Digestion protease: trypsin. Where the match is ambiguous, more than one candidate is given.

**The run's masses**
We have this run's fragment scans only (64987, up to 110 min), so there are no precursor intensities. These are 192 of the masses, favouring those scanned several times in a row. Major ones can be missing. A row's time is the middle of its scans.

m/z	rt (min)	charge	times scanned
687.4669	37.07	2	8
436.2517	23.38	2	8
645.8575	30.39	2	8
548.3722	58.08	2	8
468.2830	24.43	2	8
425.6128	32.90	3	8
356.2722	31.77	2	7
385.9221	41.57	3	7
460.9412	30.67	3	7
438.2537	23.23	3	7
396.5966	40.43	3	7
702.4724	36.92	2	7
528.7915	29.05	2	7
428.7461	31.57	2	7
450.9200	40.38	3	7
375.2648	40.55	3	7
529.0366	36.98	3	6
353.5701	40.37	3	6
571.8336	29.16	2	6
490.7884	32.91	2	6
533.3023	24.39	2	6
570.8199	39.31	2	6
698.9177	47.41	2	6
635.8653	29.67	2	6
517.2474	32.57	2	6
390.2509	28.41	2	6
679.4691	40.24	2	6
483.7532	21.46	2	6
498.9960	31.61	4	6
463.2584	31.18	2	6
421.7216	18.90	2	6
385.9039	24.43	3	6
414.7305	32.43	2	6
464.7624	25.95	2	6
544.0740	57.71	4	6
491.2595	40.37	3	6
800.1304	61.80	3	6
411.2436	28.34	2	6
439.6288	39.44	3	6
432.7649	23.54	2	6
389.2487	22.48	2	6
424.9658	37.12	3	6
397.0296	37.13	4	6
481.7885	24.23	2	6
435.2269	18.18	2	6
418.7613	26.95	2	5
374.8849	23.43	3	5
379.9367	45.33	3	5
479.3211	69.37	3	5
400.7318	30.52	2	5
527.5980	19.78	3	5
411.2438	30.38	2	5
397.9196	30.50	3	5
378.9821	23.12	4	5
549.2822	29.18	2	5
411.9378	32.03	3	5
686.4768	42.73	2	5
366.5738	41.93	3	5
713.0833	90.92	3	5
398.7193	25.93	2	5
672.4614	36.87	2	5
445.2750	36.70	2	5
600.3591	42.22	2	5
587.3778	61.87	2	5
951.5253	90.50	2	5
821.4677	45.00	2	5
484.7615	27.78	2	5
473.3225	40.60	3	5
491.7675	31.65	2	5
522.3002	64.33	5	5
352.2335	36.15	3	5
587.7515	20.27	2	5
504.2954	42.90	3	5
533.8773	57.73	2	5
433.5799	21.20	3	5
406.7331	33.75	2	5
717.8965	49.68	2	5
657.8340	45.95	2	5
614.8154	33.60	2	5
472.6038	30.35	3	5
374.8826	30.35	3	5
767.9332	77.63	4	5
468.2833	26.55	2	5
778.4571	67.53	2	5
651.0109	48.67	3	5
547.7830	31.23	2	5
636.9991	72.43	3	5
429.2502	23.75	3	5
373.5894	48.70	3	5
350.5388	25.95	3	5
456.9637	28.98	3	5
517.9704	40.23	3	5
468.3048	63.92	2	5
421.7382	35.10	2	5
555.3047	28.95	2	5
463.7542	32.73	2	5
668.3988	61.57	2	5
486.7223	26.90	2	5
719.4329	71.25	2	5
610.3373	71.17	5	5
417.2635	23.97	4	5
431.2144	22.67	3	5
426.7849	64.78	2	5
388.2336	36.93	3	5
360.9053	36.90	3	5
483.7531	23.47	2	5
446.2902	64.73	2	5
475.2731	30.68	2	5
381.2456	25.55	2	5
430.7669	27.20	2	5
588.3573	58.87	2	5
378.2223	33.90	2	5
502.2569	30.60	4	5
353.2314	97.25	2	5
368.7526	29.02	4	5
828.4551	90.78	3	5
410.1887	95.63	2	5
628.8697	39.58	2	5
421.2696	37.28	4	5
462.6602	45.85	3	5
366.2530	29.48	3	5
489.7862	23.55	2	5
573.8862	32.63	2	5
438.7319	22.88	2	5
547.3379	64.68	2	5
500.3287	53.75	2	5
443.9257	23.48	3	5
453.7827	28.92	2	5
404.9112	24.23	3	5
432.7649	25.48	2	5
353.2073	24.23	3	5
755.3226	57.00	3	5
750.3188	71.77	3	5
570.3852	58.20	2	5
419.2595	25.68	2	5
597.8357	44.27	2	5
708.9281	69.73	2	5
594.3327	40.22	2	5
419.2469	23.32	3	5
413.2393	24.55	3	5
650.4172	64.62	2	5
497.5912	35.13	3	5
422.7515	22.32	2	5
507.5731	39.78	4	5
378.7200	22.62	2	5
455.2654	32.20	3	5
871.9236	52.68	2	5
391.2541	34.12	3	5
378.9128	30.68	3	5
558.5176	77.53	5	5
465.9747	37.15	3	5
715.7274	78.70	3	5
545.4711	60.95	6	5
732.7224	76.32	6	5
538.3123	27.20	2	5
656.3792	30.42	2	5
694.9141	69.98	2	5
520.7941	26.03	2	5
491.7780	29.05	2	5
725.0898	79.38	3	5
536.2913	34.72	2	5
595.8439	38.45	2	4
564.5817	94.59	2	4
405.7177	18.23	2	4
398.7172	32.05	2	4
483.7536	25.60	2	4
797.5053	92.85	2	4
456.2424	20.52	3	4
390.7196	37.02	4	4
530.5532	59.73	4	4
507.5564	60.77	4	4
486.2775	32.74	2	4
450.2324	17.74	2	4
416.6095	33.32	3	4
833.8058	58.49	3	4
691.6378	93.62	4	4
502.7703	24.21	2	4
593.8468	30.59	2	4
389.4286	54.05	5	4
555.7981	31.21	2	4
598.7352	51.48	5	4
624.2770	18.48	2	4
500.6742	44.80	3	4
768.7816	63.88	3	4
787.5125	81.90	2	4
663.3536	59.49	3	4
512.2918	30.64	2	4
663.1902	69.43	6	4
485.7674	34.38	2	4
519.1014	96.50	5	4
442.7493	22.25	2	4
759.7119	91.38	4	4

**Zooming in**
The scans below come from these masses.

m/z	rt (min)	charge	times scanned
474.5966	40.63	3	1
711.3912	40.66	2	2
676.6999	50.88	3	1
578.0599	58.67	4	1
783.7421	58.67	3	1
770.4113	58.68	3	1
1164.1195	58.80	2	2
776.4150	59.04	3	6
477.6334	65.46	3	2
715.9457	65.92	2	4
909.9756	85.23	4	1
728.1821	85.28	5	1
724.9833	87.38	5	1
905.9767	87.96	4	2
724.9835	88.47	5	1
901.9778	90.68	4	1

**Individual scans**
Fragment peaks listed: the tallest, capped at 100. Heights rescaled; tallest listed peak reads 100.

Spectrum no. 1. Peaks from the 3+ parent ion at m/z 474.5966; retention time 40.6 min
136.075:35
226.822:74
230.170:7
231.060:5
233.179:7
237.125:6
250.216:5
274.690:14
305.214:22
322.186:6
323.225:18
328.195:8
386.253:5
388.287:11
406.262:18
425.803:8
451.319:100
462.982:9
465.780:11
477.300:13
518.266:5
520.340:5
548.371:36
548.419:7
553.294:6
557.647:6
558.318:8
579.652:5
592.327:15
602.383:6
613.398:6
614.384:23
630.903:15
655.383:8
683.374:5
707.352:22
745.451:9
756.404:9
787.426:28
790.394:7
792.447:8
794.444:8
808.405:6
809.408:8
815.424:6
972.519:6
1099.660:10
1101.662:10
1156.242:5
Fragment ions: 451.32 y1, 614.38 y2, 406.26 b1, 477.30 b2, 592.33 b3, 707.35 b4, 808.41 b5, 790.39 b5-H2O, 136.08 imm(Y), 305.21 whole tag
Likeliest peptide: [+304.2071]-TADDTYK[+304.2071] (confidence 99%)

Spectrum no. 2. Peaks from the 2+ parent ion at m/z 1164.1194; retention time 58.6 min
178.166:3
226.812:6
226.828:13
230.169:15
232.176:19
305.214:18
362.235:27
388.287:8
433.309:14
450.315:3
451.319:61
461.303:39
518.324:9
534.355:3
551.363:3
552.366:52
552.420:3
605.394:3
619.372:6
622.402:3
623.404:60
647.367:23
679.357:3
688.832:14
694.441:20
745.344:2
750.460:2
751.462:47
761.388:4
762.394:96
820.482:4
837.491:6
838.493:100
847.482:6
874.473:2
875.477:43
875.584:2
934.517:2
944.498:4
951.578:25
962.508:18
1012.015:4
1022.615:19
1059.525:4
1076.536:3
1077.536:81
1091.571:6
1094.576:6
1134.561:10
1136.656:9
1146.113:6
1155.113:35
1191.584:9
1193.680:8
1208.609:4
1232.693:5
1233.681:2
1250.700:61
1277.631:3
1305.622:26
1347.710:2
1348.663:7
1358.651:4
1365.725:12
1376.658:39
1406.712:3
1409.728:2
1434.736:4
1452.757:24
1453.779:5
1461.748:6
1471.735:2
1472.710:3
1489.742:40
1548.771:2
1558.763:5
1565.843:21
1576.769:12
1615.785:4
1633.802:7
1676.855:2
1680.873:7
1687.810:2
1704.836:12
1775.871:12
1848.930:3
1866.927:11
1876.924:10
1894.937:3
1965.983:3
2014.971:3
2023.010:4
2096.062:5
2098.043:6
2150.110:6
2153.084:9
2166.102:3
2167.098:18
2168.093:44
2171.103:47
Fragment ions: 451.32 y1, 552.37 y2, 623.40 y3, 694.44 y4, 751.46 y5, 838.49 y6, 951.58 y7, 1022.62 y8, 1136.66 y9, 1193.68 y10, 1250.70 y11, 1365.73 y12, 1452.76 y13, 1565.84 y14, 1680.87 y15, 1866.93 y17, 362.24 b1, 461.30 b2, 518.32 b3, 647.37 b4, 762.39 b5, 875.48 b6, 962.51 b7, 1077.54 b8, 1134.56 b9, 1191.58 b10, 1305.62 b11, 1376.66 b12, 1489.74 b13, 1576.77 b14, 1633.80 b15, 1704.84 b16, 1775.87 b17, 1876.92 b18, 534.36 y2-H2O, 605.39 y3-H2O, 820.48 y6-H2O, 1232.69 y11-H2O, 1233.68 y11-NH3, 1347.71 y12-H2O, 1434.74 y13-H2O, 1848.93 y17-H2O, 944.50 b7-H2O, 1059.53 b8-H2O, 1358.65 b12-H2O, 1471.74 b13-H2O, 1472.71 b13-NH3, 1558.76 b14-H2O, 1615.79 b15-H2O, 1687.81 b16-NH3, 433.31 a2, 619.37 a4, 847.48 a6, 934.52 a7, 1277.63 a11, 1348.66 a12, 1461.75 a13, 1548.77 a14, 1155.11 p-H2O++, 305.21 whole tag
Likeliest peptide: [+304.2071]-GVGEDISDGGNAISGAATK[+304.2071] (confidence 99%)

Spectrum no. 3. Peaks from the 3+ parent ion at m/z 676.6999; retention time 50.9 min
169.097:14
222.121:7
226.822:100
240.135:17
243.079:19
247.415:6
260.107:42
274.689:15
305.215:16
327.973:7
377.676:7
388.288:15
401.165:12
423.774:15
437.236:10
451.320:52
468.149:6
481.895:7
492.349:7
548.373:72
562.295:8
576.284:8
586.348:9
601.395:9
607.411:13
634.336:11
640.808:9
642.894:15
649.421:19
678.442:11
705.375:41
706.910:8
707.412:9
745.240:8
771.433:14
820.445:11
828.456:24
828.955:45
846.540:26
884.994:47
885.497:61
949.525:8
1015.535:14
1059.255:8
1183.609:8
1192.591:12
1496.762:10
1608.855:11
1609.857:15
Fragment ions: 451.32 y1, 548.37 y2, 274.69 y2++, 649.42 y3, 706.91 y9++, 771.43 y10++, 828.46 y11++, 884.99 y12++, 260.11 b2, 576.28 b9++, 640.81 b10++, 243.08 b2-NH3, 305.22 whole tag, 707.41 y9++ iso1, 828.96 y11++ iso1, 885.50 y12++ iso1
Likeliest peptide: MQLNEELRHEVTPK[+304.2071] (confidence 99%)

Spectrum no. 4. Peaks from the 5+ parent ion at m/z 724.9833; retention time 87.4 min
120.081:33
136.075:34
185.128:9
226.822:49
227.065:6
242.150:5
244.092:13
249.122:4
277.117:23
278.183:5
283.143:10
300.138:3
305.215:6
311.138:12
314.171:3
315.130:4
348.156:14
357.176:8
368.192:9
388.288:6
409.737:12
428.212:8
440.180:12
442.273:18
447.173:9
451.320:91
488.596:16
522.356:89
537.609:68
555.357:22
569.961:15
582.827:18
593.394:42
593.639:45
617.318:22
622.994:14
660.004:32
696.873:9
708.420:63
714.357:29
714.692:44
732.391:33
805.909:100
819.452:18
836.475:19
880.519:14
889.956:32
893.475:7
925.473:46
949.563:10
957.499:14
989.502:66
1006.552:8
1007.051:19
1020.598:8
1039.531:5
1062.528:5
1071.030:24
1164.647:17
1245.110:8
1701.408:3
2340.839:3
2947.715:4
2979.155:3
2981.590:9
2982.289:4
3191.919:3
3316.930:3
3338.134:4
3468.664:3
Fragment ions: 451.32 y1, 522.36 y2, 593.39 y3, 708.42 y4, 836.48 y5, 949.56 y6, 1020.60 y7, 442.27 b1, 555.36 b2, 278.18 b2++, 880.52 b5, 1164.65 b7, 582.83 b7++, 696.87 b9++, 732.39 b10++, 488.60 b10+++, 805.91 b11++, 537.61 b11+++, 569.96 b12+++, 889.96 b13++, 593.64 b13+++, 925.47 b14++, 617.32 b14+++, 989.50 b15++, 660.00 b15+++, 1071.03 b16++, 714.36 b16+++, 819.45 y5-NH3, 409.74 y5-H2O++, 1062.53 b16-NH3++, 185.13 int. AI, 242.15 int. LQ, 244.09 int. QD, 249.12 int. FE-CO, 277.12 int. FE, 283.14 int. YF-CO, 300.14 int. PMA, 311.14 int. YF, 314.17 int. EAI, 315.13 int. QDA, 348.16 int. FEA, 357.18 int. LQD, 368.19 int. PAAQ, 428.21 int. ALQD, 440.18 int. YFE, 447.17 int. PMAM[+15.9949], 120.08 imm(F), 136.08 imm(Y), 305.22 whole tag, 714.69 b16+++ iso1
Likeliest peptide: [+304.2071]-HLPLDFHPMAM[+15.9949]PAAQYFEAIALQDAAK[+304.2071] (confidence 99%)

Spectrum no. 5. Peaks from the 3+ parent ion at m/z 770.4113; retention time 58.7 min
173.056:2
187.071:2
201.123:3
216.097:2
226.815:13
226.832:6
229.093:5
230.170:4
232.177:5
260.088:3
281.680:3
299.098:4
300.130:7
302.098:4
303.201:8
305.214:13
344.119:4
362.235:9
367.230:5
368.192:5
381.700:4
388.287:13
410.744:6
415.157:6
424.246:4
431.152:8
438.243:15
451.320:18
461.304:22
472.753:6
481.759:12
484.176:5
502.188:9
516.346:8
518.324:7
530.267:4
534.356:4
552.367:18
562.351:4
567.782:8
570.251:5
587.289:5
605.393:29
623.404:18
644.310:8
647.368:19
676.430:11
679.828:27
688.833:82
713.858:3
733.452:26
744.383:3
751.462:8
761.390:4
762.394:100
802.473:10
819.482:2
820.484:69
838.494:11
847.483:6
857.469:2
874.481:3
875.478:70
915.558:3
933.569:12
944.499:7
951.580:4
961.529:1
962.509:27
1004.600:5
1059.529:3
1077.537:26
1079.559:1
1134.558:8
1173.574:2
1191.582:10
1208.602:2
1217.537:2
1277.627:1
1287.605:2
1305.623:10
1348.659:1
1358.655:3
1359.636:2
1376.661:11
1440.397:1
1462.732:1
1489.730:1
Fragment ions: nothing assigned
Likeliest peptide: no peptide assigned

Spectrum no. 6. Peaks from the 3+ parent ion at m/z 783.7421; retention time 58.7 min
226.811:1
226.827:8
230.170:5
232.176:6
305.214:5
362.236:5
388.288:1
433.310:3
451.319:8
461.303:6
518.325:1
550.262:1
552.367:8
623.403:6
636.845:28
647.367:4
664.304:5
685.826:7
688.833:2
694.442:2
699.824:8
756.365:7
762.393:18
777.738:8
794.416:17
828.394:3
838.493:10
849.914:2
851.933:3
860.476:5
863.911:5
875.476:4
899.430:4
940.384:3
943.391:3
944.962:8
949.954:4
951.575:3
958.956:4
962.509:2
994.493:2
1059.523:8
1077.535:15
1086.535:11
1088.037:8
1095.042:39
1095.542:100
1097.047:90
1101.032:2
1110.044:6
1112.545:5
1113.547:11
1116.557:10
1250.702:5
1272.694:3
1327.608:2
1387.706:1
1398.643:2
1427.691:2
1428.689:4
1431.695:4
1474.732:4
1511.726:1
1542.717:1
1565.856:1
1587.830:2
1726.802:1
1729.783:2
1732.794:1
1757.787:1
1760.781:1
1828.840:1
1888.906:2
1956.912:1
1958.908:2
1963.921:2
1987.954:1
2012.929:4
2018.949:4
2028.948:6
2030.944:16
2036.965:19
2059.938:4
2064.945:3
Fragment ions: nothing assigned
Likeliest peptide: unidentified

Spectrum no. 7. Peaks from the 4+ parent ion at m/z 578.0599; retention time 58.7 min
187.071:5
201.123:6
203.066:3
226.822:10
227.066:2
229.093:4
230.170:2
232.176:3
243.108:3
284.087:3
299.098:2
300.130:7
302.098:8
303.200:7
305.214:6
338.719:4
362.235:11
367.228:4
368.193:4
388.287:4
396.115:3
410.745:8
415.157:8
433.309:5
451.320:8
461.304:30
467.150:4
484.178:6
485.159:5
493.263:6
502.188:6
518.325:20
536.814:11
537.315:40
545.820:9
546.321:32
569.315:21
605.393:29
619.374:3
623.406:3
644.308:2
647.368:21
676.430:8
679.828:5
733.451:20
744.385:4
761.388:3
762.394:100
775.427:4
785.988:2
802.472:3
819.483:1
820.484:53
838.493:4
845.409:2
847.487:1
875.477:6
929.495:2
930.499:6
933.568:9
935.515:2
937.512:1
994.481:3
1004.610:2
Fragment ions: nothing assigned
Likeliest peptide: no peptide assigned

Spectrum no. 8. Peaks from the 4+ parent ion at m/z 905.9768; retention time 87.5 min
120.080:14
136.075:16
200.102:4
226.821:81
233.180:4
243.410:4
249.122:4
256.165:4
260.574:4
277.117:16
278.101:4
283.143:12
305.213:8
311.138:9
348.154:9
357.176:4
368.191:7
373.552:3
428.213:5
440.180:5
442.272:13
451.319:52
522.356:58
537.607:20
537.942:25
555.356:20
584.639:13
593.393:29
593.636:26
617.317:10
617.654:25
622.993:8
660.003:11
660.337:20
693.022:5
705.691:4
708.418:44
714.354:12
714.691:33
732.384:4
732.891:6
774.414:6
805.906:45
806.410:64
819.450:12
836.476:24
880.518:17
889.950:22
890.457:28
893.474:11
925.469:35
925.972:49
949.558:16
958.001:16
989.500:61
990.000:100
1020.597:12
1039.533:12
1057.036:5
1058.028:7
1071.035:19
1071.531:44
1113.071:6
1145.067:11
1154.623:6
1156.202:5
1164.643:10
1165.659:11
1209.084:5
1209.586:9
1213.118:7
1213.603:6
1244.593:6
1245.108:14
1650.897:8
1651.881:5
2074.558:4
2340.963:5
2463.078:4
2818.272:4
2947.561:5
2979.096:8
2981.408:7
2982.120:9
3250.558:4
The same neutral mass as scan 4, at another charge and at about the same time. Recurring here: scan 4's b16+++, y1, y2, y3, y4, y5, y6 and y7.
Fragment ions: 451.32 y1, 522.36 y2, 593.39 y3, 708.42 y4, 836.48 y5, 949.56 y6, 1020.60 y7, 442.27 b1, 555.36 b2, 880.52 b5, 1164.64 b7, 732.38 b10++, 805.91 b11++, 537.61 b11+++, 889.95 b13++, 593.64 b13+++, 925.47 b14++, 617.32 b14+++, 989.50 b15++, 660.00 b15+++, 1071.04 b16++, 714.35 b16+++, 1209.08 b18++, 1244.59 b19++, 819.45 y5-NH3, 200.10 int. AQ, 249.12 int. FE-CO, 256.17 int. AIA, 277.12 int. FE, 283.14 int. YF-CO, 311.14 int. YF, 348.15 int. FEA, 357.18 int. LQD, 368.19 int. PAAQ, 428.21 int. ALQD, 440.18 int. YFE, 120.08 imm(F), 136.08 imm(Y), 305.21 whole tag, 537.94 b11+++ iso1, 660.34 b15+++ iso1, 732.89 b10++ iso1, 806.41 b11++ iso1, 890.46 b13++ iso1, 925.97 b14++ iso1, 990.00 b15++ iso1, 1071.53 b16++ iso1, 1209.59 b18++ iso1
Likeliest peptide: [+304.2071]-HLPLDFHPMAM[+15.9949]PAAQYFEAIALQDAAK[+304.2071] (confidence 90%); or [+304.2071]-HLPLDFHPM[+15.9949]AMPAAQYFEAIALQDAAK[+304.2071] (confidence 10%)

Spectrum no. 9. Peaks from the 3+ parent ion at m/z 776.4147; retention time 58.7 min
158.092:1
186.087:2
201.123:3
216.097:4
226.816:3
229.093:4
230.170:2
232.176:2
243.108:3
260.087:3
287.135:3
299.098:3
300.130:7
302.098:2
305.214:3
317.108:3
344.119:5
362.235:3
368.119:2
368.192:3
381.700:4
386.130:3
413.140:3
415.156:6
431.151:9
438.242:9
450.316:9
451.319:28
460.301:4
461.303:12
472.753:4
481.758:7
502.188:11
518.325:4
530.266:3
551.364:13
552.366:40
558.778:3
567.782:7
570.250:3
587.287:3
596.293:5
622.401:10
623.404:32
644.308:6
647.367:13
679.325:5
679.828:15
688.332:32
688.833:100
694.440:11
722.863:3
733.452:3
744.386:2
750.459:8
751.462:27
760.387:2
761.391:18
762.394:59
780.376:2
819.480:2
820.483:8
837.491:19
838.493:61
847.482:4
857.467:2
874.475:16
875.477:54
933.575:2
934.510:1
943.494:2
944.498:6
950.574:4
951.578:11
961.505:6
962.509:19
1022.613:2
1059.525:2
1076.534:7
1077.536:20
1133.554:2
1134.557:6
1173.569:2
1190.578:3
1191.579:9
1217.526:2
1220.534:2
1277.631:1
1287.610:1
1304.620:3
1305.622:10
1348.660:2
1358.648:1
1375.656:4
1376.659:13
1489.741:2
The same neutral mass as scan 2, at another charge and at about the same time. The peaks in common include that scan's y1, y2, y3, y4, y5, y6, y7 and y8.
Fragment ions: 451.32 y1, 552.37 y2, 623.40 y3, 694.44 y4, 751.46 y5, 838.49 y6, 951.58 y7, 1022.61 y8, 362.24 b1, 461.30 b2, 518.33 b3, 647.37 b4, 762.39 b5, 875.48 b6, 962.51 b7, 1077.54 b8, 1134.56 b9, 1191.58 b10, 1305.62 b11, 1376.66 b12, 1489.74 b13, 733.45 y5-H2O, 820.48 y6-H2O, 933.58 y7-H2O, 744.39 b5-H2O, 857.47 b6-H2O, 944.50 b7-H2O, 1059.53 b8-H2O, 1173.57 b10-H2O, 1287.61 b11-H2O, 1358.65 b12-H2O, 847.48 a6, 934.51 a7, 1277.63 a11, 1348.66 a12, 158.09 int. NA-CO, 186.09 int. NA, 201.12 int. IS, 216.10 int. SGA, 229.09 int. GGN, 243.11 int. GNA, 260.09 int. SDG, 287.14 int. SGAA, 300.13 int. GGNA, 302.10 int. GED, 317.11 int. SDGG, 344.12 int. DGGN, 305.21 whole tag
Likeliest peptide: [+304.2071]-GVGEDISDGGNAISGAATK[+304.2071] (confidence 99%)

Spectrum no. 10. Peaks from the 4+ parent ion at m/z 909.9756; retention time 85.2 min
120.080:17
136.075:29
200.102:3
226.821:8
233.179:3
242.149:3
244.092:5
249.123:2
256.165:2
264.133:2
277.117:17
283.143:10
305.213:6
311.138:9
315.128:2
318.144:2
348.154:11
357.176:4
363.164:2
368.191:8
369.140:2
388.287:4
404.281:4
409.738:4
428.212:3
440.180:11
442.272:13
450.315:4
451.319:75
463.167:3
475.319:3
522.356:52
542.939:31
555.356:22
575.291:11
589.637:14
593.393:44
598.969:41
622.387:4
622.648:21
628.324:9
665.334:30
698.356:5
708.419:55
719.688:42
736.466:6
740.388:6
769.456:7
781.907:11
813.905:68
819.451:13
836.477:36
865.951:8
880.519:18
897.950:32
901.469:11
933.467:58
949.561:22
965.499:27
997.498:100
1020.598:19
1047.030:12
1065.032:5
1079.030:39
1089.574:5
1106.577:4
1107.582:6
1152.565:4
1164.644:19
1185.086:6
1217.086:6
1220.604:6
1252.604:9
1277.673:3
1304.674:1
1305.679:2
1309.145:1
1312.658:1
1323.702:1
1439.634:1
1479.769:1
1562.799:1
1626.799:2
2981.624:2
Against scan 4, the neutral mass is about 15.99 Da heavier. The peaks in common include scan 4's b7, y1, y2, y3, y4, y5, y6 and y7. Shifted by that mass, divided by the ion's charge: that scan's b10++ to 740.39, b11++ to 813.91, b11+++ to 542.94, b12+++ to 575.29, b13++ to 897.95.
Fragment ions: 451.32 y1, 522.36 y2, 593.39 y3, 708.42 y4, 836.48 y5, 949.56 y6, 1020.60 y7, 442.27 b1, 555.36 b2, 880.52 b5, 1164.64 b7, 1479.77 b10, 740.39 b10++, 1626.80 b11, 813.91 b11++, 542.94 b11+++, 575.29 b12+++, 897.95 b13++, 598.97 b13+++, 933.47 b14++, 622.65 b14+++, 997.50 b15++, 665.33 b15+++, 1079.03 b16++, 719.69 b16+++, 1152.57 b17++, 1217.09 b18++, 1252.60 b19++, 1309.15 b20++, 819.45 y5-NH3, 409.74 y5-H2O++, 1562.80 b11-CH4SO, 200.10 int. AQ, 242.15 int. LQ, 244.09 int. QD, 249.12 int. FE-CO, 256.17 int. AIA, 277.12 int. FE, 283.14 int. YF-CO, 311.14 int. YF, 315.13 int. QDA, 348.15 int. FEA, 357.18 int. LQD, 363.16 int. AQY, 368.19 int. PAAQ, 428.21 int. ALQD, 440.18 int. YFE, 463.17 int. PM[+15.9949]AM[+15.9949], 120.08 imm(F), 136.08 imm(Y), 305.21 whole tag
Likeliest peptide: [+304.2071]-HLPLDFHPM[+15.9949]AM[+15.9949]PAAQYFEAIALQDAAK[+304.2071] (confidence 99%)
Further peaks fit a co-eluting peptide: [+304.2071]-VAFFYSSPTVTDQNQWVK[+304.2071], charge 3, m/z 909.15; its peaks: 475.32 b2, 622.39 b3, 736.47 y3, 769.46 b4, 1106.58 b7, 1304.67 b9

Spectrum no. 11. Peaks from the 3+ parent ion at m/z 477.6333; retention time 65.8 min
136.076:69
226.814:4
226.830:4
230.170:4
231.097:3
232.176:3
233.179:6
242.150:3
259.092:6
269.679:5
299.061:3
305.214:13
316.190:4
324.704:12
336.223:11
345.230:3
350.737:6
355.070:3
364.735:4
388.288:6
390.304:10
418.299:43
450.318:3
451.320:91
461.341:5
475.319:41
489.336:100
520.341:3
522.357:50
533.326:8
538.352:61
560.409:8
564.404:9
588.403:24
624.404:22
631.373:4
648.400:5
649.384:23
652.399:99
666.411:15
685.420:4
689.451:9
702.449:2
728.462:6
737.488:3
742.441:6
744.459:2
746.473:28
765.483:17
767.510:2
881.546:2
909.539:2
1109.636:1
Fragment ions: 451.32 y1, 522.36 y2, 685.42 y3, 742.44 y4, 418.30 b1, 475.32 b2, 588.40 b3, 689.45 b4, 746.47 b5, 909.54 b6, 728.46 b5-H2O, 390.30 a1, 560.41 a3, 881.55 a6, 136.08 imm(Y), 305.21 whole tag
Likeliest peptide: [+304.2071]-LGLTGYAK[+304.2071] (confidence 99%)

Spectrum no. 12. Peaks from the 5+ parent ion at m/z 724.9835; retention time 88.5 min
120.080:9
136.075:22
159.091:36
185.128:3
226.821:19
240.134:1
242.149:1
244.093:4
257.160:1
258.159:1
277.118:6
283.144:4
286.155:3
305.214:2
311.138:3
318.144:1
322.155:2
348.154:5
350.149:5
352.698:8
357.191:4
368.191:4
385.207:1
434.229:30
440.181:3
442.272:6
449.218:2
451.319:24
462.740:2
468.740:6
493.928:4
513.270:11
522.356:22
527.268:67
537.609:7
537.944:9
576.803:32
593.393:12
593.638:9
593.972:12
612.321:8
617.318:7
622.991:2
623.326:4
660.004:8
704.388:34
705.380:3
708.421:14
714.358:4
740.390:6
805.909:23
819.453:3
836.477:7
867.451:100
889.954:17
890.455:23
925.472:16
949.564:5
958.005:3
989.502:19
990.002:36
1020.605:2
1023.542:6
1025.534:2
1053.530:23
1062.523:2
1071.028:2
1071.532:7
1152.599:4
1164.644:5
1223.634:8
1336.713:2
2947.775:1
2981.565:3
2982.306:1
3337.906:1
Same precursor as scan 4. A modification may sit on another residue here, which would move the fragments between the two sites. The peaks in common include scan 4's b16+++, y1, y2, y3, y4, y5, y6 and y7.
Fragment ions: 451.32 y1, 522.36 y2, 593.39 y3, 708.42 y4, 836.48 y5, 949.56 y6, 1020.61 y7, 442.27 b1, 1164.64 b7, 740.39 b10++, 493.93 b10+++, 805.91 b11++, 537.61 b11+++, 889.95 b13++, 593.64 b13+++, 925.47 b14++, 617.32 b14+++, 989.50 b15++, 660.00 b15+++, 1071.03 b16++, 714.36 b16+++, 819.45 y5-NH3, 1062.52 b16-NH3++, 240.13 int. PAA, 348.15 int. FEA, 368.19 int. PAAQ, 385.21 int. EAIA, 440.18 int. YFE, 120.08 imm(F), 136.08 imm(Y), 305.21 whole tag, 537.94 b11+++ iso1, 593.97 b13+++ iso1, 890.46 b13++ iso1, 990.00 b15++ iso1
Likeliest peptide: [+304.2071]-HLPLDFHPM[+15.9949]AMPAAQYFEAIALQDAAK[+304.2071] (confidence 95%)

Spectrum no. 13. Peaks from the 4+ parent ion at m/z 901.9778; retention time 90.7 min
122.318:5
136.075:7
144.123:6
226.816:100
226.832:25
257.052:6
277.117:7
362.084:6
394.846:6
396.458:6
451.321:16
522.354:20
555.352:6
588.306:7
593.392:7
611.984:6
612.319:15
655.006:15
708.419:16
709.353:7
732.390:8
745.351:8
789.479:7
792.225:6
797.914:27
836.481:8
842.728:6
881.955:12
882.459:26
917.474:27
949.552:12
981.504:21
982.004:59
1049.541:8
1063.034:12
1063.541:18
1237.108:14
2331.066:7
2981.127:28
Compared with scan 8, the neutral mass is about 16.00 Da lighter. The peaks in common include scan 8's b2, b10++, y1, y2, y3, y4, y5 and y6. Moved by the same mass, divided by the ion's charge: scan 8's b11++ to 797.91, b13++ to 881.96, b13+++ to 588.31, b14++ to 917.47, b14+++ to 611.98.
Fragment ions: 451.32 y1, 522.35 y2, 593.39 y3, 708.42 y4, 836.48 y5, 949.55 y6, 555.35 b2, 732.39 b10++, 797.91 b11++, 881.96 b13++, 588.31 b13+++, 917.47 b14++, 611.98 b14+++, 981.50 b15++, 1063.03 b16++, 136.08 imm(Y), 1063.54 b16++ iso1
Likeliest peptide: [+304.2071]-HLPLDFHPMAMPAAQYFEAIALQDAAK[+304.2071] (confidence 99%)

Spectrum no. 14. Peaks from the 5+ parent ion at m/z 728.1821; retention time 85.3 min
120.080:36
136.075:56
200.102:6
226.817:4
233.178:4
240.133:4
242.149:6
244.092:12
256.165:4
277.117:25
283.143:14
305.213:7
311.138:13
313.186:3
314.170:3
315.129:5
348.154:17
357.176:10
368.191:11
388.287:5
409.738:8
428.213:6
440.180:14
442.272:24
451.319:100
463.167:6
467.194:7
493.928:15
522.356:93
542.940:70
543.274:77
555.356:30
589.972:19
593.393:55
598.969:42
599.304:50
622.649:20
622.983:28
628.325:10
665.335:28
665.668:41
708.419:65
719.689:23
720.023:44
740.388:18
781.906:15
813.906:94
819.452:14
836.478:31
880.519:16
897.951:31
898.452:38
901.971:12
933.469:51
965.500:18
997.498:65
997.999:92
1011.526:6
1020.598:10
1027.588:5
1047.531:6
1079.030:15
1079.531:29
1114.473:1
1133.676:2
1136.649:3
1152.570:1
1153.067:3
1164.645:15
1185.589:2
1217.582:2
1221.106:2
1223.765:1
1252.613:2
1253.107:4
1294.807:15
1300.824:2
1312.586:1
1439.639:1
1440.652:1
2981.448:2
Same neutral mass as scan 10, at another charge and at about the same time. Recurring here: scan 10's b17++, b19++, y1, y2, y3, y4, y5 and y7.
Fragment ions: 451.32 y1, 522.36 y2, 593.39 y3, 708.42 y4, 836.48 y5, 1020.60 y7, 1133.68 y8, 442.27 b1, 555.36 b2, 880.52 b5, 1027.59 b6, 1164.65 b7, 740.39 b10++, 493.93 b10+++, 813.91 b11++, 542.94 b11+++, 897.95 b13++, 598.97 b13+++, 933.47 b14++, 622.65 b14+++, 997.50 b15++, 665.34 b15+++, 1079.03 b16++, 719.69 b16+++, 1152.57 b17++, 1252.61 b19++, 819.45 y5-NH3, 409.74 y5-H2O++, 1136.65 a7, 200.10 int. AQ, 240.13 int. PAA, 242.15 int. LQ, 244.09 int. QD, 256.17 int. AIA, 277.12 int. FE, 283.14 int. YF-CO, 311.14 int. YF, 313.19 int. ALQ, 314.17 int. EAI, 315.13 int. QDA, 348.15 int. FEA, 357.18 int. LQD, 368.19 int. PAAQ, 428.21 int. ALQD, 440.18 int. YFE, 463.17 int. PM[+15.9949]AM[+15.9949], 120.08 imm(F), 136.08 imm(Y), 305.21 whole tag, 543.27 b11+++ iso1, 599.30 b13+++ iso1, 622.98 b14+++ iso1, 665.67 b15+++ iso1, 720.02 b16+++ iso1, 898.45 b13++ iso1, 998.00 b15++ iso1, 1079.53 b16++ iso1, 1153.07 b17++ iso1, 1253.11 b19++ iso1
Likeliest peptide: [+304.2071]-HLPLDFHPM[+15.9949]AM[+15.9949]PAAQYFEAIALQDAAK[+304.2071] (confidence 99%)

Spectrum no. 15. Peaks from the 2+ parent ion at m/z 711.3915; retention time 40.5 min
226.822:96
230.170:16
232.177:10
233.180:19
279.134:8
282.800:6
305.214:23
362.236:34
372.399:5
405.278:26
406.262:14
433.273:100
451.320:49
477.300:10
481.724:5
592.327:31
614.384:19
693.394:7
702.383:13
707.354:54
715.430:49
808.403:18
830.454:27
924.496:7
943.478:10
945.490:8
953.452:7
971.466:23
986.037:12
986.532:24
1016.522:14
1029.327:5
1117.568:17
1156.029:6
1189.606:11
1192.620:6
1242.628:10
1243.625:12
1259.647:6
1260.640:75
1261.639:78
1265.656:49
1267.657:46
Same neutral mass as scan 1, in a different charge state and at about the same time. Recurring here: scan 1's b1, b2, b3, b4, b5, y1 and y2.
Fragment ions: 451.32 y1, 614.38 y2, 715.43 y3, 830.45 y4, 945.49 y5, 1016.52 y6, 406.26 b1, 477.30 b2, 592.33 b3, 707.35 b4, 808.40 b5, 971.47 b6, 953.45 b6-H2O, 702.38 p-H2O++, 305.21 whole tag
Likeliest peptide: [+304.2071]-TADDTYK[+304.2071] (confidence 99%)

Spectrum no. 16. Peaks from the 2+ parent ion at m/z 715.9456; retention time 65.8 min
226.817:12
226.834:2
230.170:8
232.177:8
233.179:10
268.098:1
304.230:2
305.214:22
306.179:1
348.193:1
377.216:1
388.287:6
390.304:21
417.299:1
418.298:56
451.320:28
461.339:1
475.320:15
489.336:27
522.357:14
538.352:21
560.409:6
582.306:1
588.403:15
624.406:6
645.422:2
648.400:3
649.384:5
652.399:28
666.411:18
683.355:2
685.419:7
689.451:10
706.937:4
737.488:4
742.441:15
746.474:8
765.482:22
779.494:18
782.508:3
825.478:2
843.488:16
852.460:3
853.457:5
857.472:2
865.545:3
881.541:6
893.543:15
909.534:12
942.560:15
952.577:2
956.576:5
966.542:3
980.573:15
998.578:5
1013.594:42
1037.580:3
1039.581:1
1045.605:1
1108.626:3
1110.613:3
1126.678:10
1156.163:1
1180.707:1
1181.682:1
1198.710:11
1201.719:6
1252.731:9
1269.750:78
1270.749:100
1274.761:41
The same neutral mass as scan 11, in a different charge state and at about the same time. Recurring here: scan 11's b3, b4, b5, b6, y1, y2, y3 and y4.
Fragment ions: 451.32 y1, 522.36 y2, 685.42 y3, 742.44 y4, 843.49 y5, 956.58 y6, 1013.59 y7, 418.30 b1, 475.32 b2, 588.40 b3, 689.45 b4, 746.47 b5, 909.53 b6, 980.57 b7, 825.48 y5-H2O, 390.30 a1, 560.41 a3, 881.54 a6, 952.58 a7, 706.94 p-H2O++, 305.21 whole tag
Likeliest peptide: [+304.2071]-LGLTGYAK[+304.2071] (confidence 99%)

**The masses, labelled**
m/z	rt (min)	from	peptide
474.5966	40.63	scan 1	[+304.2071]-TADDTYK[+304.2071]
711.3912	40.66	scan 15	[+304.2071]-TADDTYK[+304.2071]
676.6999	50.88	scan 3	MQLNEELRHEVTPK[+304.2071]
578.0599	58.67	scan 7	not assigned
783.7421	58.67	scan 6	not assigned
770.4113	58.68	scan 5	not assigned
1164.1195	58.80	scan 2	[+304.2071]-GVGEDISDGGNAISGAATK[+304.2071]
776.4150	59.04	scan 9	[+304.2071]-GVGEDISDGGNAISGAATK[+304.2071]
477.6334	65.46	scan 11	[+304.2071]-LGLTGYAK[+304.2071]
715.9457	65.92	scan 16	[+304.2071]-LGLTGYAK[+304.2071]
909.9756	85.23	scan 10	[+304.2071]-HLPLDFHPM[+15.9949]AM[+15.9949]PAAQYFEAIALQDAAK[+304.2071]
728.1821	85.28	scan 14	[+304.2071]-HLPLDFHPM[+15.9949]AM[+15.9949]PAAQYFEAIALQDAAK[+304.2071]
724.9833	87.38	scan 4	[+304.2071]-HLPLDFHPMAM[+15.9949]PAAQYFEAIALQDAAK[+304.2071]
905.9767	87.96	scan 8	[+304.2071]-HLPLDFHPMAM[+15.9949]PAAQYFEAIALQDAAK[+304.2071] (site uncertain)
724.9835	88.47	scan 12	[+304.2071]-HLPLDFHPM[+15.9949]AMPAAQYFEAIALQDAAK[+304.2071]
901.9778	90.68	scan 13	[+304.2071]-HLPLDFHPMAMPAAQYFEAIALQDAAK[+304.2071]